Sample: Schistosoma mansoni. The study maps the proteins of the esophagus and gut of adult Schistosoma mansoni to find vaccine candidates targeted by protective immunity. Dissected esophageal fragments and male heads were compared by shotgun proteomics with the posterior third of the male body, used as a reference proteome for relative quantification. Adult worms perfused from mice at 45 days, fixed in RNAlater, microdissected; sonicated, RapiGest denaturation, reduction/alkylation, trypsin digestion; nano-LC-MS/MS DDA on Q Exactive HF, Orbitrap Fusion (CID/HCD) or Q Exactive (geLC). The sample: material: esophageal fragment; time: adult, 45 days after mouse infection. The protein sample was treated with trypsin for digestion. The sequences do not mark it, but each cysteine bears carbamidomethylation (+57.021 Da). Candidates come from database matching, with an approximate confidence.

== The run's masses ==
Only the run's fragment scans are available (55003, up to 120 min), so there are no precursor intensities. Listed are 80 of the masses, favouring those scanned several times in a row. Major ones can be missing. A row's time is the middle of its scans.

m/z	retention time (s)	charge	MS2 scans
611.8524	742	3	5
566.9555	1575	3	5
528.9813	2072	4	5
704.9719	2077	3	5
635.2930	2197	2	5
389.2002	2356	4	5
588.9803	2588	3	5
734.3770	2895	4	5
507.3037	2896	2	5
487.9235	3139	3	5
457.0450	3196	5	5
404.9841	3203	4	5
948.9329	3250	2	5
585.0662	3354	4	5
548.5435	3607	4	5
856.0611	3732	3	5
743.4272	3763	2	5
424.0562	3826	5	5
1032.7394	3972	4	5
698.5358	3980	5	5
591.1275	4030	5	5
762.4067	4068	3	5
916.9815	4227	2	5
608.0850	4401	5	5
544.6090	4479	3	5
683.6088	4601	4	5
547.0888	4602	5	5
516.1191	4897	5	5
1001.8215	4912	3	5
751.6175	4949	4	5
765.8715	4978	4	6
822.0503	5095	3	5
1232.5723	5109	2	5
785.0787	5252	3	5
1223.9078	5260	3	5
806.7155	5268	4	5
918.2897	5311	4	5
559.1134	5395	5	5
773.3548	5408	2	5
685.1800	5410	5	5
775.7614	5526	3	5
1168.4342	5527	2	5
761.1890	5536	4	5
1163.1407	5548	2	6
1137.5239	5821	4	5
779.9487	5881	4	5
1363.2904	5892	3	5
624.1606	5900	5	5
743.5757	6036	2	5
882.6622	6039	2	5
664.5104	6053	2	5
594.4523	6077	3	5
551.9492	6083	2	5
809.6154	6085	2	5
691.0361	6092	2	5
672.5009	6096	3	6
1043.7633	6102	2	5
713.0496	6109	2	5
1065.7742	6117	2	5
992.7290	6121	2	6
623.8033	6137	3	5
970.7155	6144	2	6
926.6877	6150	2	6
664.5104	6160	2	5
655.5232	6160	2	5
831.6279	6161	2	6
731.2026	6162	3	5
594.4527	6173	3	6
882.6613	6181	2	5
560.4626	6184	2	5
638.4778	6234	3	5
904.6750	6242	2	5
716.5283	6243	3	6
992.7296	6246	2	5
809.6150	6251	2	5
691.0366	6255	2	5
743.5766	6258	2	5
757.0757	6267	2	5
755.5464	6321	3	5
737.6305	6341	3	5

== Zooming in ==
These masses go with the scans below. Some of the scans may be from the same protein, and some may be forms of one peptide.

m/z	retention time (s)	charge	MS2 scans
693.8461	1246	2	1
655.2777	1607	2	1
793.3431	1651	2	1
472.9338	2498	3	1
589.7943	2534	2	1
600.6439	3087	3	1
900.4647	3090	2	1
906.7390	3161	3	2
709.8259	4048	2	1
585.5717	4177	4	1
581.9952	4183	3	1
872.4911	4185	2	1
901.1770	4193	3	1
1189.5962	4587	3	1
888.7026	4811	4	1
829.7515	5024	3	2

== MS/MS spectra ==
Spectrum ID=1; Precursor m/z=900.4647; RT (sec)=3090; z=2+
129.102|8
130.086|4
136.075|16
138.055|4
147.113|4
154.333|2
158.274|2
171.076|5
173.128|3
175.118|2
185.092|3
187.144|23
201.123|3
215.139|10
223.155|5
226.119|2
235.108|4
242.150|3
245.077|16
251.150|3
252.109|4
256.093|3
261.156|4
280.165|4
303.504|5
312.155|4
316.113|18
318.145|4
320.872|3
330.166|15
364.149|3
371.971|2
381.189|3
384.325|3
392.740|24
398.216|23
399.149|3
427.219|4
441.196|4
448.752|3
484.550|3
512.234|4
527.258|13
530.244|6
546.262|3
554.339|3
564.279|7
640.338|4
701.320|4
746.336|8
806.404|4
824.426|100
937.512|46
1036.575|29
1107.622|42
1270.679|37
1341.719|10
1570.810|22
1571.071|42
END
Top hit: TLDEAYAVLPSIEHNK
Probability correct: 0.99
Close rivals: -
From: Pentatricopeptide repeat-containing protein (A0A3Q0KQE9)
Annotation:
129.102 → y1-H2O
130.086 → y1-NH3
136.075 → Y immonium
147.113 → y1
173.128 → internal-SI-CO
185.092 → internal-PS
187.144 → a2
201.123 → internal-SI
215.139 → b2
235.108 → internal-AY
245.077 → internal-DE
252.109 → internal-HN
261.156 → y2
312.155 → b3-H2O
316.113 → internal-DEA
330.166 → b3
364.149 → internal-EAY
381.189 → y3-NH3
398.216 → y3
427.219 → internal-PSIE
441.196 → b4-H2O
512.234 → b5-H2O
527.258 → y4
530.244 → b5
564.279 → internal-PSIEH
640.338 → y5
746.336 → b7-H2O
824.426 → y7
937.512 → y8
1036.575 → y9
1107.622 → y10
1270.679 → y11
1341.719 → y12

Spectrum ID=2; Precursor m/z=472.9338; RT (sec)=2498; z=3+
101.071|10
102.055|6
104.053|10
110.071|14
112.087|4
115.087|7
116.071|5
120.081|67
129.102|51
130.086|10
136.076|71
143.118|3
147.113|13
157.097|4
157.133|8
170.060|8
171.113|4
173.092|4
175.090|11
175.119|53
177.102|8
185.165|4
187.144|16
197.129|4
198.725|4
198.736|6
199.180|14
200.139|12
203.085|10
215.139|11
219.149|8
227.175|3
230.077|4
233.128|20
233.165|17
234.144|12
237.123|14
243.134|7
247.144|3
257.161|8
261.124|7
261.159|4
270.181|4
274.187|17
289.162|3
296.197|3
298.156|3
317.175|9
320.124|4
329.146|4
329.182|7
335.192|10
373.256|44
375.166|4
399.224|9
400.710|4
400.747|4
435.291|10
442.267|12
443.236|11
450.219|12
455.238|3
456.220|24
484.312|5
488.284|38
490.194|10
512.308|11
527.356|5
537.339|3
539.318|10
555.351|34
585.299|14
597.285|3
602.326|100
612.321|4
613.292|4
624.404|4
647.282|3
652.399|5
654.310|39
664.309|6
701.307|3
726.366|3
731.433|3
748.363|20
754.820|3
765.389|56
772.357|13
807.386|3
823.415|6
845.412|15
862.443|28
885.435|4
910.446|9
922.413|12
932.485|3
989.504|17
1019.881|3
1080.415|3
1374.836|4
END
Top hit: AKELLPYNDVVR
Probability correct: 0.98
Close rivals: -
From: Pentatricopeptide repeat-containing protein (A0A3Q0KQE9)
Annotation:
102.055 → E immonium
112.087 → R-NH3 immonium
136.076 → Y immonium
175.119 → y1
199.180 → internal-LL-CO
200.139 → b2
215.139 → internal-EL-CO
227.175 → internal-LL
230.077 → internal-ND
233.128 → internal-PY-CO
243.134 → internal-EL
257.161 → y2-NH3
261.124 → internal-PY
274.187 → y2
329.146 → internal-NDV
329.182 → b3
373.256 → y3
375.166 → internal-PYN
442.267 → b4
484.312 → internal-KELL
488.284 → y4
490.194 → internal-PYND
527.356 → a5
537.339 → b5-H2O
555.351 → b5
585.299 → y5-NH3
602.326 → y5
624.404 → a6
652.399 → b6
748.363 → y6-NH3
765.389 → y6
845.412 → y7-NH3
862.443 → y7
Probable second peptide in the scan: FLFVSPNAHQTR, charge 3, m/z 472.92; its peaks: b2 261.159, y5 612.321, y6 726.366, y7 823.415, y8 910.446

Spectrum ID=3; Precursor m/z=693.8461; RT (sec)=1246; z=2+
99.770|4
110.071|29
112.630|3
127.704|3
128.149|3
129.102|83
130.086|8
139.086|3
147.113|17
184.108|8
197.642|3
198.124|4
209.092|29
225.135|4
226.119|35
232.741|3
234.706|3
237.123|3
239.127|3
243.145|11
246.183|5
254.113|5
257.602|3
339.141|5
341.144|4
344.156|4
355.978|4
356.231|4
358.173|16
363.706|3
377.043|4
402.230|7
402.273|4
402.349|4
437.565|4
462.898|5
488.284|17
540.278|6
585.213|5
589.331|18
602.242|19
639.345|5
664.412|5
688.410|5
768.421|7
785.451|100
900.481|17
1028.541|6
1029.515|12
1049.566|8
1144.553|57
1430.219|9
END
Top hit: NKDEDPVTNQVK
Probability correct: 0.99
Close rivals: -
From: Pentatricopeptide repeat-containing protein (A0A3Q0KQE9)
Annotation:
129.102 → y1-H2O
130.086 → y1-NH3
147.113 → y1
225.135 → b2-H2O
226.119 → b2-NH3
243.145 → b2
246.183 → y2
341.144 → b3-NH3
344.156 → internal-TNQ
356.231 → y3-H2O
358.173 → b3
488.284 → y4
540.278 → internal-PVTNQ
585.213 → b5-NH3
589.331 → y5
602.242 → b5
639.345 → internal-PVTNQV
768.421 → y7-NH3
785.451 → y7
900.481 → y8
1029.515 → y9
1144.553 → y10

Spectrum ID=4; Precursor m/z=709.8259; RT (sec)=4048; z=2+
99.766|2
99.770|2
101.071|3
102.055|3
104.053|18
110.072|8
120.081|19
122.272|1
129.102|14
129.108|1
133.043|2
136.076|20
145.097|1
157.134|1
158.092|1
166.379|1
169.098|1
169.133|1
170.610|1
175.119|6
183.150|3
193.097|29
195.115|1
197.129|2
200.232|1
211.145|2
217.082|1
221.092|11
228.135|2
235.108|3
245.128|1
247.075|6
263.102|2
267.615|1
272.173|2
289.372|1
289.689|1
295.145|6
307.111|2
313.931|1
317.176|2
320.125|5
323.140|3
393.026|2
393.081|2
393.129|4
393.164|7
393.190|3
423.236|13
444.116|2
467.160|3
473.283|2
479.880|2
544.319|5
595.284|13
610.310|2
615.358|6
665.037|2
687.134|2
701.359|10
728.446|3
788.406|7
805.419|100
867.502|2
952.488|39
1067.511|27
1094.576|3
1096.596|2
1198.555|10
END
Top hit: GYMDFPLGDTFR
Probability correct: 0.99
Close rivals: -
From: cystathionine beta-synthase (G4LXX5)
Annotation:
104.053 → M immonium
120.081 → F immonium
136.076 → Y immonium
158.092 → y1-NH3
175.119 → y1
183.150 → internal-PL-CO
193.097 → a2
211.145 → internal-PL
217.082 → internal-DT
221.092 → b2
235.108 → internal-DF-CO
245.128 → internal-FP
247.075 → internal-MD
263.102 → internal-DF
423.236 → y3
467.160 → b4
595.284 → y5
805.419 → y7
952.488 → y8
1067.511 → y9
1198.555 → y10

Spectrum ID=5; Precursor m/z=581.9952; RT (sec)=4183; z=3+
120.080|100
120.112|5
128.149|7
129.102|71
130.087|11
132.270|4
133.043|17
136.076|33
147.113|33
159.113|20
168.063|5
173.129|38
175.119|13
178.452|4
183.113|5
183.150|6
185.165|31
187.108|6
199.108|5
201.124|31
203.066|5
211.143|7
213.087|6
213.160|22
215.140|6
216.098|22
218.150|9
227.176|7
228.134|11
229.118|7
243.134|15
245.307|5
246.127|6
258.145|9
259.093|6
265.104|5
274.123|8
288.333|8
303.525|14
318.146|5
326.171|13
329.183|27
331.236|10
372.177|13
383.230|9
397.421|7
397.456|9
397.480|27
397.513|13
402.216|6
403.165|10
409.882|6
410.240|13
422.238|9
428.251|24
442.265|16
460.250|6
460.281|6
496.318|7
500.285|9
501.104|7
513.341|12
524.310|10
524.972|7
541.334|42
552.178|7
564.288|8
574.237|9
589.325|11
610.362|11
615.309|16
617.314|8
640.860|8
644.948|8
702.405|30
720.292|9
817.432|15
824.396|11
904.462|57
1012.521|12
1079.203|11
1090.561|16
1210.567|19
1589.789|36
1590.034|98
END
Top hit: LVTNIISVSDIEEIAK
Probability correct: 0.99
Close rivals: -
From: Pentatricopeptide repeat-containing protein (A0A3Q0KQE9)
Annotation:
129.102 → y1-H2O
130.087 → y1-NH3
147.113 → y1
185.165 → a2
201.124 → y2-NH3
213.160 → b2
218.150 → y2
329.183 → internal-TNI
331.236 → y3
372.177 → internal-IEE
410.240 → b4-H2O
428.251 → b4
442.265 → y4-H2O
460.281 → y4
513.341 → a5
524.310 → b5-NH3
541.334 → b5
589.325 → y5
702.405 → y6
817.432 → y7
904.462 → y8
1090.561 → y10

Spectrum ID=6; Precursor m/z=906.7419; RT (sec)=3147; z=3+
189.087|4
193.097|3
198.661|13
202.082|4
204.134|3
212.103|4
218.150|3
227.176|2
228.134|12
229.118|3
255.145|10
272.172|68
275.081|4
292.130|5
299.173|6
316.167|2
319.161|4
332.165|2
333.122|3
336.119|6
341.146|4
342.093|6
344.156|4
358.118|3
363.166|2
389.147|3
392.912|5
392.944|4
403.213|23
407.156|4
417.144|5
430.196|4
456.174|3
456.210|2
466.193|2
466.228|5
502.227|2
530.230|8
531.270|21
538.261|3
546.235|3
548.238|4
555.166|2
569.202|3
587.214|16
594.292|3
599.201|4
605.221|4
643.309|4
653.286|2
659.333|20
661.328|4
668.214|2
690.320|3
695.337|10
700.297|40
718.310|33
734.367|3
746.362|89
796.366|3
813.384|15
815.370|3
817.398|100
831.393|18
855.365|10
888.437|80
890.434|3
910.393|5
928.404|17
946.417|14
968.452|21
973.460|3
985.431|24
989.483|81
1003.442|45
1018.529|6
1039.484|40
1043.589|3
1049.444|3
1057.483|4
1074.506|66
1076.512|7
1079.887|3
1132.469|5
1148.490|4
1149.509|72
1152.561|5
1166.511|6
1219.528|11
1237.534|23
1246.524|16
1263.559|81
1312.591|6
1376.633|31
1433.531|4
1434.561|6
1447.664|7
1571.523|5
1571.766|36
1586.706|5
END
Top hit: unknown
Seems to contain ions of: LNSDACLALCTQFDGK, charge 2, m/z 906.92; its peaks: y2 204.134, b2 228.134, y3 319.161, b4 430.196, y4 466.228, y5 594.292, y6 695.337, y7 855.365, y8 968.452, y9 1039.484

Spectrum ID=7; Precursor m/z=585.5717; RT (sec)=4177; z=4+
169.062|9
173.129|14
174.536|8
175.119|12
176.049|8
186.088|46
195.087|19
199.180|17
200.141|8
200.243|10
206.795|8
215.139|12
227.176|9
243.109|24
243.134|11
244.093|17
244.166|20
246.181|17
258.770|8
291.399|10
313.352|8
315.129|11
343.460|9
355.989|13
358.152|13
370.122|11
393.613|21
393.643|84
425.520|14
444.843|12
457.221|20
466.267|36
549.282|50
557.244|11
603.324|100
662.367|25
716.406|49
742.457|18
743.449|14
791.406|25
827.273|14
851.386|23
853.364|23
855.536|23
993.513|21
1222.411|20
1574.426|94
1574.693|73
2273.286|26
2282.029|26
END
Top hit: NAGFKPTRYIFSQILHGYVK
Probability correct: 0.90
Close rivals: -
From: Pentatricopeptide repeat-containing protein (A0A3Q0KQE9)
Annotation:
169.062 → b2-NH3
186.088 → b2
243.109 → b3
246.181 → y2
358.152 → internal-HGY
457.221 → internal-HGYV
466.267 → y4
603.324 → y5
716.406 → y6

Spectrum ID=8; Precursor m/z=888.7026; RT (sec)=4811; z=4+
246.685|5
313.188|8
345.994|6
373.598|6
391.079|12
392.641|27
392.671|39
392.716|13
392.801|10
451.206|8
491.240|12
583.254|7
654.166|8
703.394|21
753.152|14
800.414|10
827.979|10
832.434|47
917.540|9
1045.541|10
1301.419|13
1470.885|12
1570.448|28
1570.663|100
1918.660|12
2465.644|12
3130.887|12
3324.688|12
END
Top hit: QLAQIDGTLNTIDSHIEALENAGTNVEVLNAMR as its M+1 isotope
Probability correct: 0.55
Close rivals: -
From: Snf7-related (G4VK88), if the peptide is right
Annotation:
313.188 → b3
491.240 → y4
703.394 → y6
832.434 → y7
1045.541 → y9

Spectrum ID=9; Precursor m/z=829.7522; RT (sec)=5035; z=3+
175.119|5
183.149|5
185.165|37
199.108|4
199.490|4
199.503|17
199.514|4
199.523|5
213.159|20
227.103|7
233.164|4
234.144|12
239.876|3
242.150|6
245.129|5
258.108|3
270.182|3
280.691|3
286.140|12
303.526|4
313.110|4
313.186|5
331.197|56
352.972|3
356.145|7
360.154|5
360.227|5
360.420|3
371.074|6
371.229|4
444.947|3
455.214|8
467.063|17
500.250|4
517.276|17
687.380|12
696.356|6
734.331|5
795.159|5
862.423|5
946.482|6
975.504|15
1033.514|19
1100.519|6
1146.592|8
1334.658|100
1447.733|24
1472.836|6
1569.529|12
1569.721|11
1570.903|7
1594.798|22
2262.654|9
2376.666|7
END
Top hit: AGLPEEVSSTQEILSQMGLWPSK
Probability correct: 0.90
Close rivals: -
From: Pentatricopeptide repeat-containing protein (A0A3Q0KQE9)
Annotation:
234.144 → y2
242.150 → b3
313.186 → y3-H2O
331.197 → y3
356.145 → internal-PEE
455.214 → internal-PEEV
500.250 → y4-NH3
517.276 → y4
687.380 → y6
696.356 → b7
946.482 → y8
1033.514 → y9
1146.592 → y10
Probable second peptide in the scan: VIGDLGQVLFLPFDLKDDESLR, charge 3, m/z 830.45; its peaks: y1 175.119, b2 213.159, b3 270.182, y6 734.331, y7 862.423, y8 975.504, y11 1334.658, y12 1447.733

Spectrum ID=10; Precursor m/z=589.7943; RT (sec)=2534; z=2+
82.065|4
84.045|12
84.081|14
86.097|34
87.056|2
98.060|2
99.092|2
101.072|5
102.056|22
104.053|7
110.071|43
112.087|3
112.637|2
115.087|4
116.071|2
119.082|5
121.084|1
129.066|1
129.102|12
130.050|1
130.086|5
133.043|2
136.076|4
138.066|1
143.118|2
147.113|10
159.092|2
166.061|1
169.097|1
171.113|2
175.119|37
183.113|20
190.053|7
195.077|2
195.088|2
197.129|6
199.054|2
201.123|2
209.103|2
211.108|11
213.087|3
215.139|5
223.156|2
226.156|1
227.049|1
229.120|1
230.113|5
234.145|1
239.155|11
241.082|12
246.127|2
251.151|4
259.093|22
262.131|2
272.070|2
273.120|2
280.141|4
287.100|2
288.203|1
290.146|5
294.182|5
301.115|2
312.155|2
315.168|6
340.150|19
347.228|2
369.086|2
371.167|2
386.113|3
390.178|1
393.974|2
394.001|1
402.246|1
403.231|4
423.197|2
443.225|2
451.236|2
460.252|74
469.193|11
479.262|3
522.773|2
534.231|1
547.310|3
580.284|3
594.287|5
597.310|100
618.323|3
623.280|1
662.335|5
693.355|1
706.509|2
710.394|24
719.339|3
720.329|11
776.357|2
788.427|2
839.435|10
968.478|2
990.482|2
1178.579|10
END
Top hit: [Gln->pyro-Glu]-QVEEIHGLDR
Probability correct: 0.99
Close rivals: -
From: cystathionine beta-synthase (G4LXX5)
Annotation:
84.045 → a1
86.097 → L/I immonium
101.072 → Q immonium
102.056 → E immonium
110.071 → H immonium
112.087 → R-NH3 immonium
143.118 → internal-GL-CO
171.113 → internal-GL
175.119 → y1
183.113 → a2
195.088 → internal-HG
201.123 → internal-VE-CO
211.108 → b2
223.156 → internal-IH-CO
229.120 → internal-VE
241.082 → internal-EE-H2O
251.151 → internal-IH
259.093 → internal-EE
273.120 → y2-NH3
290.146 → y2
312.155 → a3
340.150 → b3
403.231 → y3
423.197 → internal-HGLD
443.225 → y4-NH3
460.252 → y4
469.193 → b4
580.284 → y5-NH3
597.310 → y5
710.394 → y6
719.339 → b6
776.357 → b7
839.435 → y7
968.478 → y8
1178.579 → p

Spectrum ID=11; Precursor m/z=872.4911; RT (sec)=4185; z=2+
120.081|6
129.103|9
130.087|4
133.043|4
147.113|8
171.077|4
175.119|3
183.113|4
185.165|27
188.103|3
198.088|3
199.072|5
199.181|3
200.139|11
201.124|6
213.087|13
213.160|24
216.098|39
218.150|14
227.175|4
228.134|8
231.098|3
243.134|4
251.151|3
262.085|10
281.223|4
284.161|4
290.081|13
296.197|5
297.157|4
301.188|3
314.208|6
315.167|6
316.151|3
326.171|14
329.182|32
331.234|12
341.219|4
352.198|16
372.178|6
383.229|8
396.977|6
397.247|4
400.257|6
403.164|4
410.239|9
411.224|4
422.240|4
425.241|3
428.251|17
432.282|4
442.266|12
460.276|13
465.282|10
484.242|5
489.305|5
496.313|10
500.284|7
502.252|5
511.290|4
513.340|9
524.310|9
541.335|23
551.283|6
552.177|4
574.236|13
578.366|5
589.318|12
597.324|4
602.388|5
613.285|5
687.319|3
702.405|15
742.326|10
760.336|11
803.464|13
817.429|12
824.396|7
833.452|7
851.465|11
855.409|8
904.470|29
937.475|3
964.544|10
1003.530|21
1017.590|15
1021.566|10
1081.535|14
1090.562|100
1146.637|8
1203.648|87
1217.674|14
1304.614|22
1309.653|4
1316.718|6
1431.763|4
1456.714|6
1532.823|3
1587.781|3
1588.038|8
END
The same neutral mass as scan 5, in a different charge state and at about the same time. Shared peaks include that scan's y2, y3, y4, y5, y6, y7, y8 and y10.
Top hit: LVTNIISVSDIEEIAK
Probability correct: 0.99
Close rivals: -
From: Pentatricopeptide repeat-containing protein (A0A3Q0KQE9)
Annotation:
129.103 → y1-H2O
130.087 → y1-NH3
147.113 → y1
185.165 → a2
188.103 → internal-TN-CO
198.088 → internal-TN-H2O
199.181 → internal-II-CO
200.139 → y2-H2O
201.124 → y2-NH3
213.160 → b2
216.098 → internal-TN
218.150 → y2
227.175 → internal-II
228.134 → internal-NI
243.134 → internal-IE
296.197 → b3-H2O
297.157 → internal-VTN-H2O
314.208 → b3
315.167 → internal-VTN
316.151 → internal-SDI
329.182 → internal-TNI
331.234 → y3
341.219 → internal-NII
372.178 → internal-IEE
400.257 → a4
410.239 → b4-H2O
411.224 → b4-NH3
428.251 → b4
442.266 → y4-H2O
460.276 → y4
513.340 → a5
524.310 → b5-NH3
541.335 → b5
589.318 → y5
702.405 → y6
817.429 → y7
904.470 → y8
1003.530 → y9
1090.562 → y10
1203.648 → y11
Probable second peptide in the scan: TLHIIDTGIGM[Oxidation]TEAELTSNLGTIAK, charge 3, m/z 872.47; its peaks: b3 352.198, y4 432.282, b4 465.282, y5 489.305, b5 578.366, y6 602.388, y8 803.464, b8 851.465, b9 964.544, y10 1017.590, b10 1021.566, y11 1146.637, y12 1217.674

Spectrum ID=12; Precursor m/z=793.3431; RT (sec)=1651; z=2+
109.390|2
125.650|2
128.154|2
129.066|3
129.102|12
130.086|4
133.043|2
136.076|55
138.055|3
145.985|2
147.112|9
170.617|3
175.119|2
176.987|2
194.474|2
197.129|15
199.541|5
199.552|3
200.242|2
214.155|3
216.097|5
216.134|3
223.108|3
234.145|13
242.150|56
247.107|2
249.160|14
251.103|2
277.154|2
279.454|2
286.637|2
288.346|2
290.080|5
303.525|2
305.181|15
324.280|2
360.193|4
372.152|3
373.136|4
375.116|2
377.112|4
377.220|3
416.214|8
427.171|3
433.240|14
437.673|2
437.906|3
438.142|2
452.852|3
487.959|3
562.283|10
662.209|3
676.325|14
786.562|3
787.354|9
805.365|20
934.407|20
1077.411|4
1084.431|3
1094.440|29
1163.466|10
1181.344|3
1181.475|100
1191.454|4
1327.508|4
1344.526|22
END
Top hit: GALYSCEENEQASK
Probability correct: 0.99
Close rivals: -
From: Pentatricopeptide repeat-containing protein (A0A3Q0KQE9)
Annotation:
129.066 → b2
129.102 → y1-H2O
130.086 → y1-NH3
133.043 → C(cam) immonium
136.076 → Y immonium
147.112 → y1
214.155 → a3
216.134 → y2-H2O
223.108 → internal-YS-CO
234.145 → y2
242.150 → b3
249.160 → internal-LY-CO
251.103 → internal-YS
277.154 → internal-LY
290.080 → internal-CE
305.181 → y3
372.152 → internal-NEQ
373.136 → internal-EEN
377.112 → internal-SCE
416.214 → y4-NH3
433.240 → y4
562.283 → y5
676.325 → y6
787.354 → y7-H2O
805.365 → y7
934.407 → y8
1077.411 → y9-NH3
1094.440 → y9
1163.466 → y10-H2O
1181.475 → y10
1327.508 → y11-NH3
1344.526 → y11

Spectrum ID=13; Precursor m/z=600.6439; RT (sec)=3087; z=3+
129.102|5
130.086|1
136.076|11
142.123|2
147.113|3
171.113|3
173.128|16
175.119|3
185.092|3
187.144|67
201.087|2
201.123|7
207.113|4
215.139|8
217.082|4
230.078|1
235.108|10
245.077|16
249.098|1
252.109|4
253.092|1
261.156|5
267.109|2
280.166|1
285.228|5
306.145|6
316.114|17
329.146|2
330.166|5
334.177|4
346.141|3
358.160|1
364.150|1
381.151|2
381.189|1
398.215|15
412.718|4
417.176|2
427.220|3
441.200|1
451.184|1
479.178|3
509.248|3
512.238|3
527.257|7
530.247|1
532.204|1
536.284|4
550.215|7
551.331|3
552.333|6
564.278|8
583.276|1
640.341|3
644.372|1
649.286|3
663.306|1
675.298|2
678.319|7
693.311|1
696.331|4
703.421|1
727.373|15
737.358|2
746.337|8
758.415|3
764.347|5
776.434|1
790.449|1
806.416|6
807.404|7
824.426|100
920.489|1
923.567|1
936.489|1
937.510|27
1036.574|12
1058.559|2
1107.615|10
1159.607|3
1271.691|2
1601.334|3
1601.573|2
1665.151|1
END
The same neutral mass as scan 1, in a different charge state and at about the same time. Recurring here: scan 1's y2, y3, y4, y5, y7, y8, y9 and y10.
Top hit: TLDEAYAVLPSIEHNK
Probability correct: 0.99
Close rivals: -
From: Pentatricopeptide repeat-containing protein (A0A3Q0KQE9)
Annotation:
129.102 → y1-H2O
130.086 → y1-NH3
136.076 → Y immonium
147.113 → y1
171.113 → internal-AV
173.128 → internal-SI-CO
185.092 → internal-PS
187.144 → a2
201.087 → internal-EA
201.123 → internal-SI
207.113 → internal-AY-CO
215.139 → b2
217.082 → internal-DE-CO
235.108 → internal-AY
245.077 → internal-DE
249.098 → internal-EH-H2O
252.109 → internal-HN
261.156 → y2
267.109 → internal-EH
306.145 → internal-AYA
316.114 → internal-DEA
330.166 → b3
334.177 → internal-YAV
346.141 → internal-EAY-H2O
358.160 → internal-LDE
364.150 → internal-EAY
381.151 → internal-EHN
381.189 → y3-NH3
398.215 → y3
412.718 → y7++
427.220 → internal-PSIE
441.200 → b4-H2O
479.178 → internal-DEAY
509.248 → y4-H2O
512.238 → b5-H2O
527.257 → y4
530.247 → b5
564.278 → internal-PSIEH
640.341 → y5
675.298 → b6-H2O
678.319 → internal-PSIEHN
693.311 → b6
727.373 → y6
746.337 → b7-H2O
764.347 → b7
806.416 → y7-H2O
807.404 → y7-NH3
824.426 → y7
920.489 → y8-NH3
937.510 → y8
1036.574 → y9
1107.615 → y10

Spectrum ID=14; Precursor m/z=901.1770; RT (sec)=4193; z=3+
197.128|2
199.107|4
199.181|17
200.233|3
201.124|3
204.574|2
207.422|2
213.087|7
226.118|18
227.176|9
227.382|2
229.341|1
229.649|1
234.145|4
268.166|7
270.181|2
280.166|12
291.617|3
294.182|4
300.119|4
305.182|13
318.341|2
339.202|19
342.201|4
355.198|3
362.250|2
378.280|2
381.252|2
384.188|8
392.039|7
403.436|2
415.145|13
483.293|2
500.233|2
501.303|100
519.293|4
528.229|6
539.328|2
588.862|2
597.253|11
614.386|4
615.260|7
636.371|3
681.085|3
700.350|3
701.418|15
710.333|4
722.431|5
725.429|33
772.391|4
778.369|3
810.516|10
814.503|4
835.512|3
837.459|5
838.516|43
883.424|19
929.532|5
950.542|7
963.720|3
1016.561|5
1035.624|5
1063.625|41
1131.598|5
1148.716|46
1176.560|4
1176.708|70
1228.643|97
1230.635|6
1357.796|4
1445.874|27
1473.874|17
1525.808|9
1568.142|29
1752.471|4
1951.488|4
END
Top hit: LLDINRIPQLPTVPDSDLSIPVASK
Probability correct: 0.99
Close rivals: -
From: Snf7-related (G4VK88)
Annotation:
197.128 → internal-VP
199.107 → internal-PT
199.181 → a2
201.124 → internal-TV
213.087 → internal-PD
226.118 → internal-PQ
227.176 → b2
234.145 → y2
268.166 → internal-PVA
300.119 → internal-PDS
305.182 → y3
339.202 → internal-IPQ
342.201 → b3
355.198 → internal-PVAS
381.252 → internal-IPVA
415.145 → internal-PDSD
483.293 → y5-H2O
501.303 → y5
528.229 → internal-PDSDL
588.862 → b10++
614.386 → y6
615.260 → internal-PDSDLS
636.371 → internal-PQLPTV
701.418 → y7
725.429 → b6
810.516 → a7
814.503 → y8
838.516 → b7
929.532 → y9
1016.561 → y10
1035.624 → a9
1063.625 → b9
1131.598 → y11
1148.716 → a10
1176.708 → b10
1228.643 → y12
1445.874 → a13
1473.874 → b13
1525.808 → y15

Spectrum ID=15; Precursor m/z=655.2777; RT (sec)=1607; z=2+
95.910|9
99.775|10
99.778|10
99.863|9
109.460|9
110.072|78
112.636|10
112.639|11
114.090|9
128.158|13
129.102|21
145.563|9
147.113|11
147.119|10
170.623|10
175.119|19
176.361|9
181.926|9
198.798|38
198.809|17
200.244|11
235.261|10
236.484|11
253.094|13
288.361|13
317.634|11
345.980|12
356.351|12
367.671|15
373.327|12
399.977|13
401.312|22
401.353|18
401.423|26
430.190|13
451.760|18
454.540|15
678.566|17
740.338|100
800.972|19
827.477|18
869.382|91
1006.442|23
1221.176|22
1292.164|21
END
Top hit: TSDHESFEMAR
Probability correct: 0.90
Close rivals: -
From: cystathionine beta-synthase (G4LXX5)
Annotation:
110.072 → H immonium
175.119 → y1
740.338 → y6
869.382 → y7
1006.442 → y8

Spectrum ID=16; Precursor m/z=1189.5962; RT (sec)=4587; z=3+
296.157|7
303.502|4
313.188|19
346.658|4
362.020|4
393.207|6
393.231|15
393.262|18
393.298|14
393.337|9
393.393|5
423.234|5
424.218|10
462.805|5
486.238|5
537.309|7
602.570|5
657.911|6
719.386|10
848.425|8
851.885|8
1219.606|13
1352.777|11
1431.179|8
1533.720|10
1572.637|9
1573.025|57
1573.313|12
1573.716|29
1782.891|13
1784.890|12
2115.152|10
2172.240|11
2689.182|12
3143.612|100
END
Top hit: QLAQIDGTLNTIDSHIEALENAGTNVEVLNAM[Oxidation]R
Probability correct: 0.60
Close rivals: -
From: Snf7-related (G4VK88), if the peptide is right
Annotation:
296.157 → b3-NH3
313.188 → b3
423.234 → b4-H2O
424.218 → b4-NH3
537.309 → b5-NH3
719.386 → y6
848.425 → y7
1219.606 → y11
1533.720 → y14
1782.891 → y17-CH4SO

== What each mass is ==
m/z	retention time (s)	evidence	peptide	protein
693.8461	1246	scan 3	NKDEDPVTNQVK	Pentatricopeptide repeat-containing protein (A0A3Q0KQE9)
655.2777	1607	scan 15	TSDHESFEMAR	cystathionine beta-synthase (G4LXX5)
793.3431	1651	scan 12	GALYSCEENEQASK	Pentatricopeptide repeat-containing protein (A0A3Q0KQE9)
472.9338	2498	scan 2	AKELLPYNDVVR	Pentatricopeptide repeat-containing protein (A0A3Q0KQE9)
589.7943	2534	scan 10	[Gln->pyro-Glu]-QVEEIHGLDR	cystathionine beta-synthase (G4LXX5)
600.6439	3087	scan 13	TLDEAYAVLPSIEHNK	Pentatricopeptide repeat-containing protein (A0A3Q0KQE9)
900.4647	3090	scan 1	TLDEAYAVLPSIEHNK	Pentatricopeptide repeat-containing protein (A0A3Q0KQE9)
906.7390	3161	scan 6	no label	-
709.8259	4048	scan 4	GYMDFPLGDTFR	cystathionine beta-synthase (G4LXX5)
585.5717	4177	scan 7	NAGFKPTRYIFSQILHGYVK	Pentatricopeptide repeat-containing protein (A0A3Q0KQE9)
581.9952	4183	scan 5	LVTNIISVSDIEEIAK	Pentatricopeptide repeat-containing protein (A0A3Q0KQE9)
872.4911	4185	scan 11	LVTNIISVSDIEEIAK	Pentatricopeptide repeat-containing protein (A0A3Q0KQE9)
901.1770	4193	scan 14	LLDINRIPQLPTVPDSDLSIPVASK	Snf7-related (G4VK88)
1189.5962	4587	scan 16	QLAQIDGTLNTIDSHIEALENAGTNVEVLNAM[Oxidation]R (uncertain)	Snf7-related (G4VK88), if the peptide is right
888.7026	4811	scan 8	QLAQIDGTLNTIDSHIEALENAGTNVEVLNAMR as its M+1 isotope (uncertain)	Snf7-related (G4VK88), if the peptide is right
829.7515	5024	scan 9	AGLPEEVSSTQEILSQMGLWPSK	Pentatricopeptide repeat-containing protein (A0A3Q0KQE9)

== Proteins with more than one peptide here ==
- Scans 1, 2, 3, 5, 7, 9, 11, 12 and 13: 7 peptides of Pentatricopeptide repeat-containing protein (A0A3Q0KQE9). These scans cover residues 76-89, 164-206, 228-243, 473-484, 493-508 and 626-637 of its 932 residues.
- Scans 4, 10 and 15: 3 peptides of cystathionine beta-synthase (G4LXX5). These scans cover residues 291-301, 362-373 and 460-469 of its 504 residues.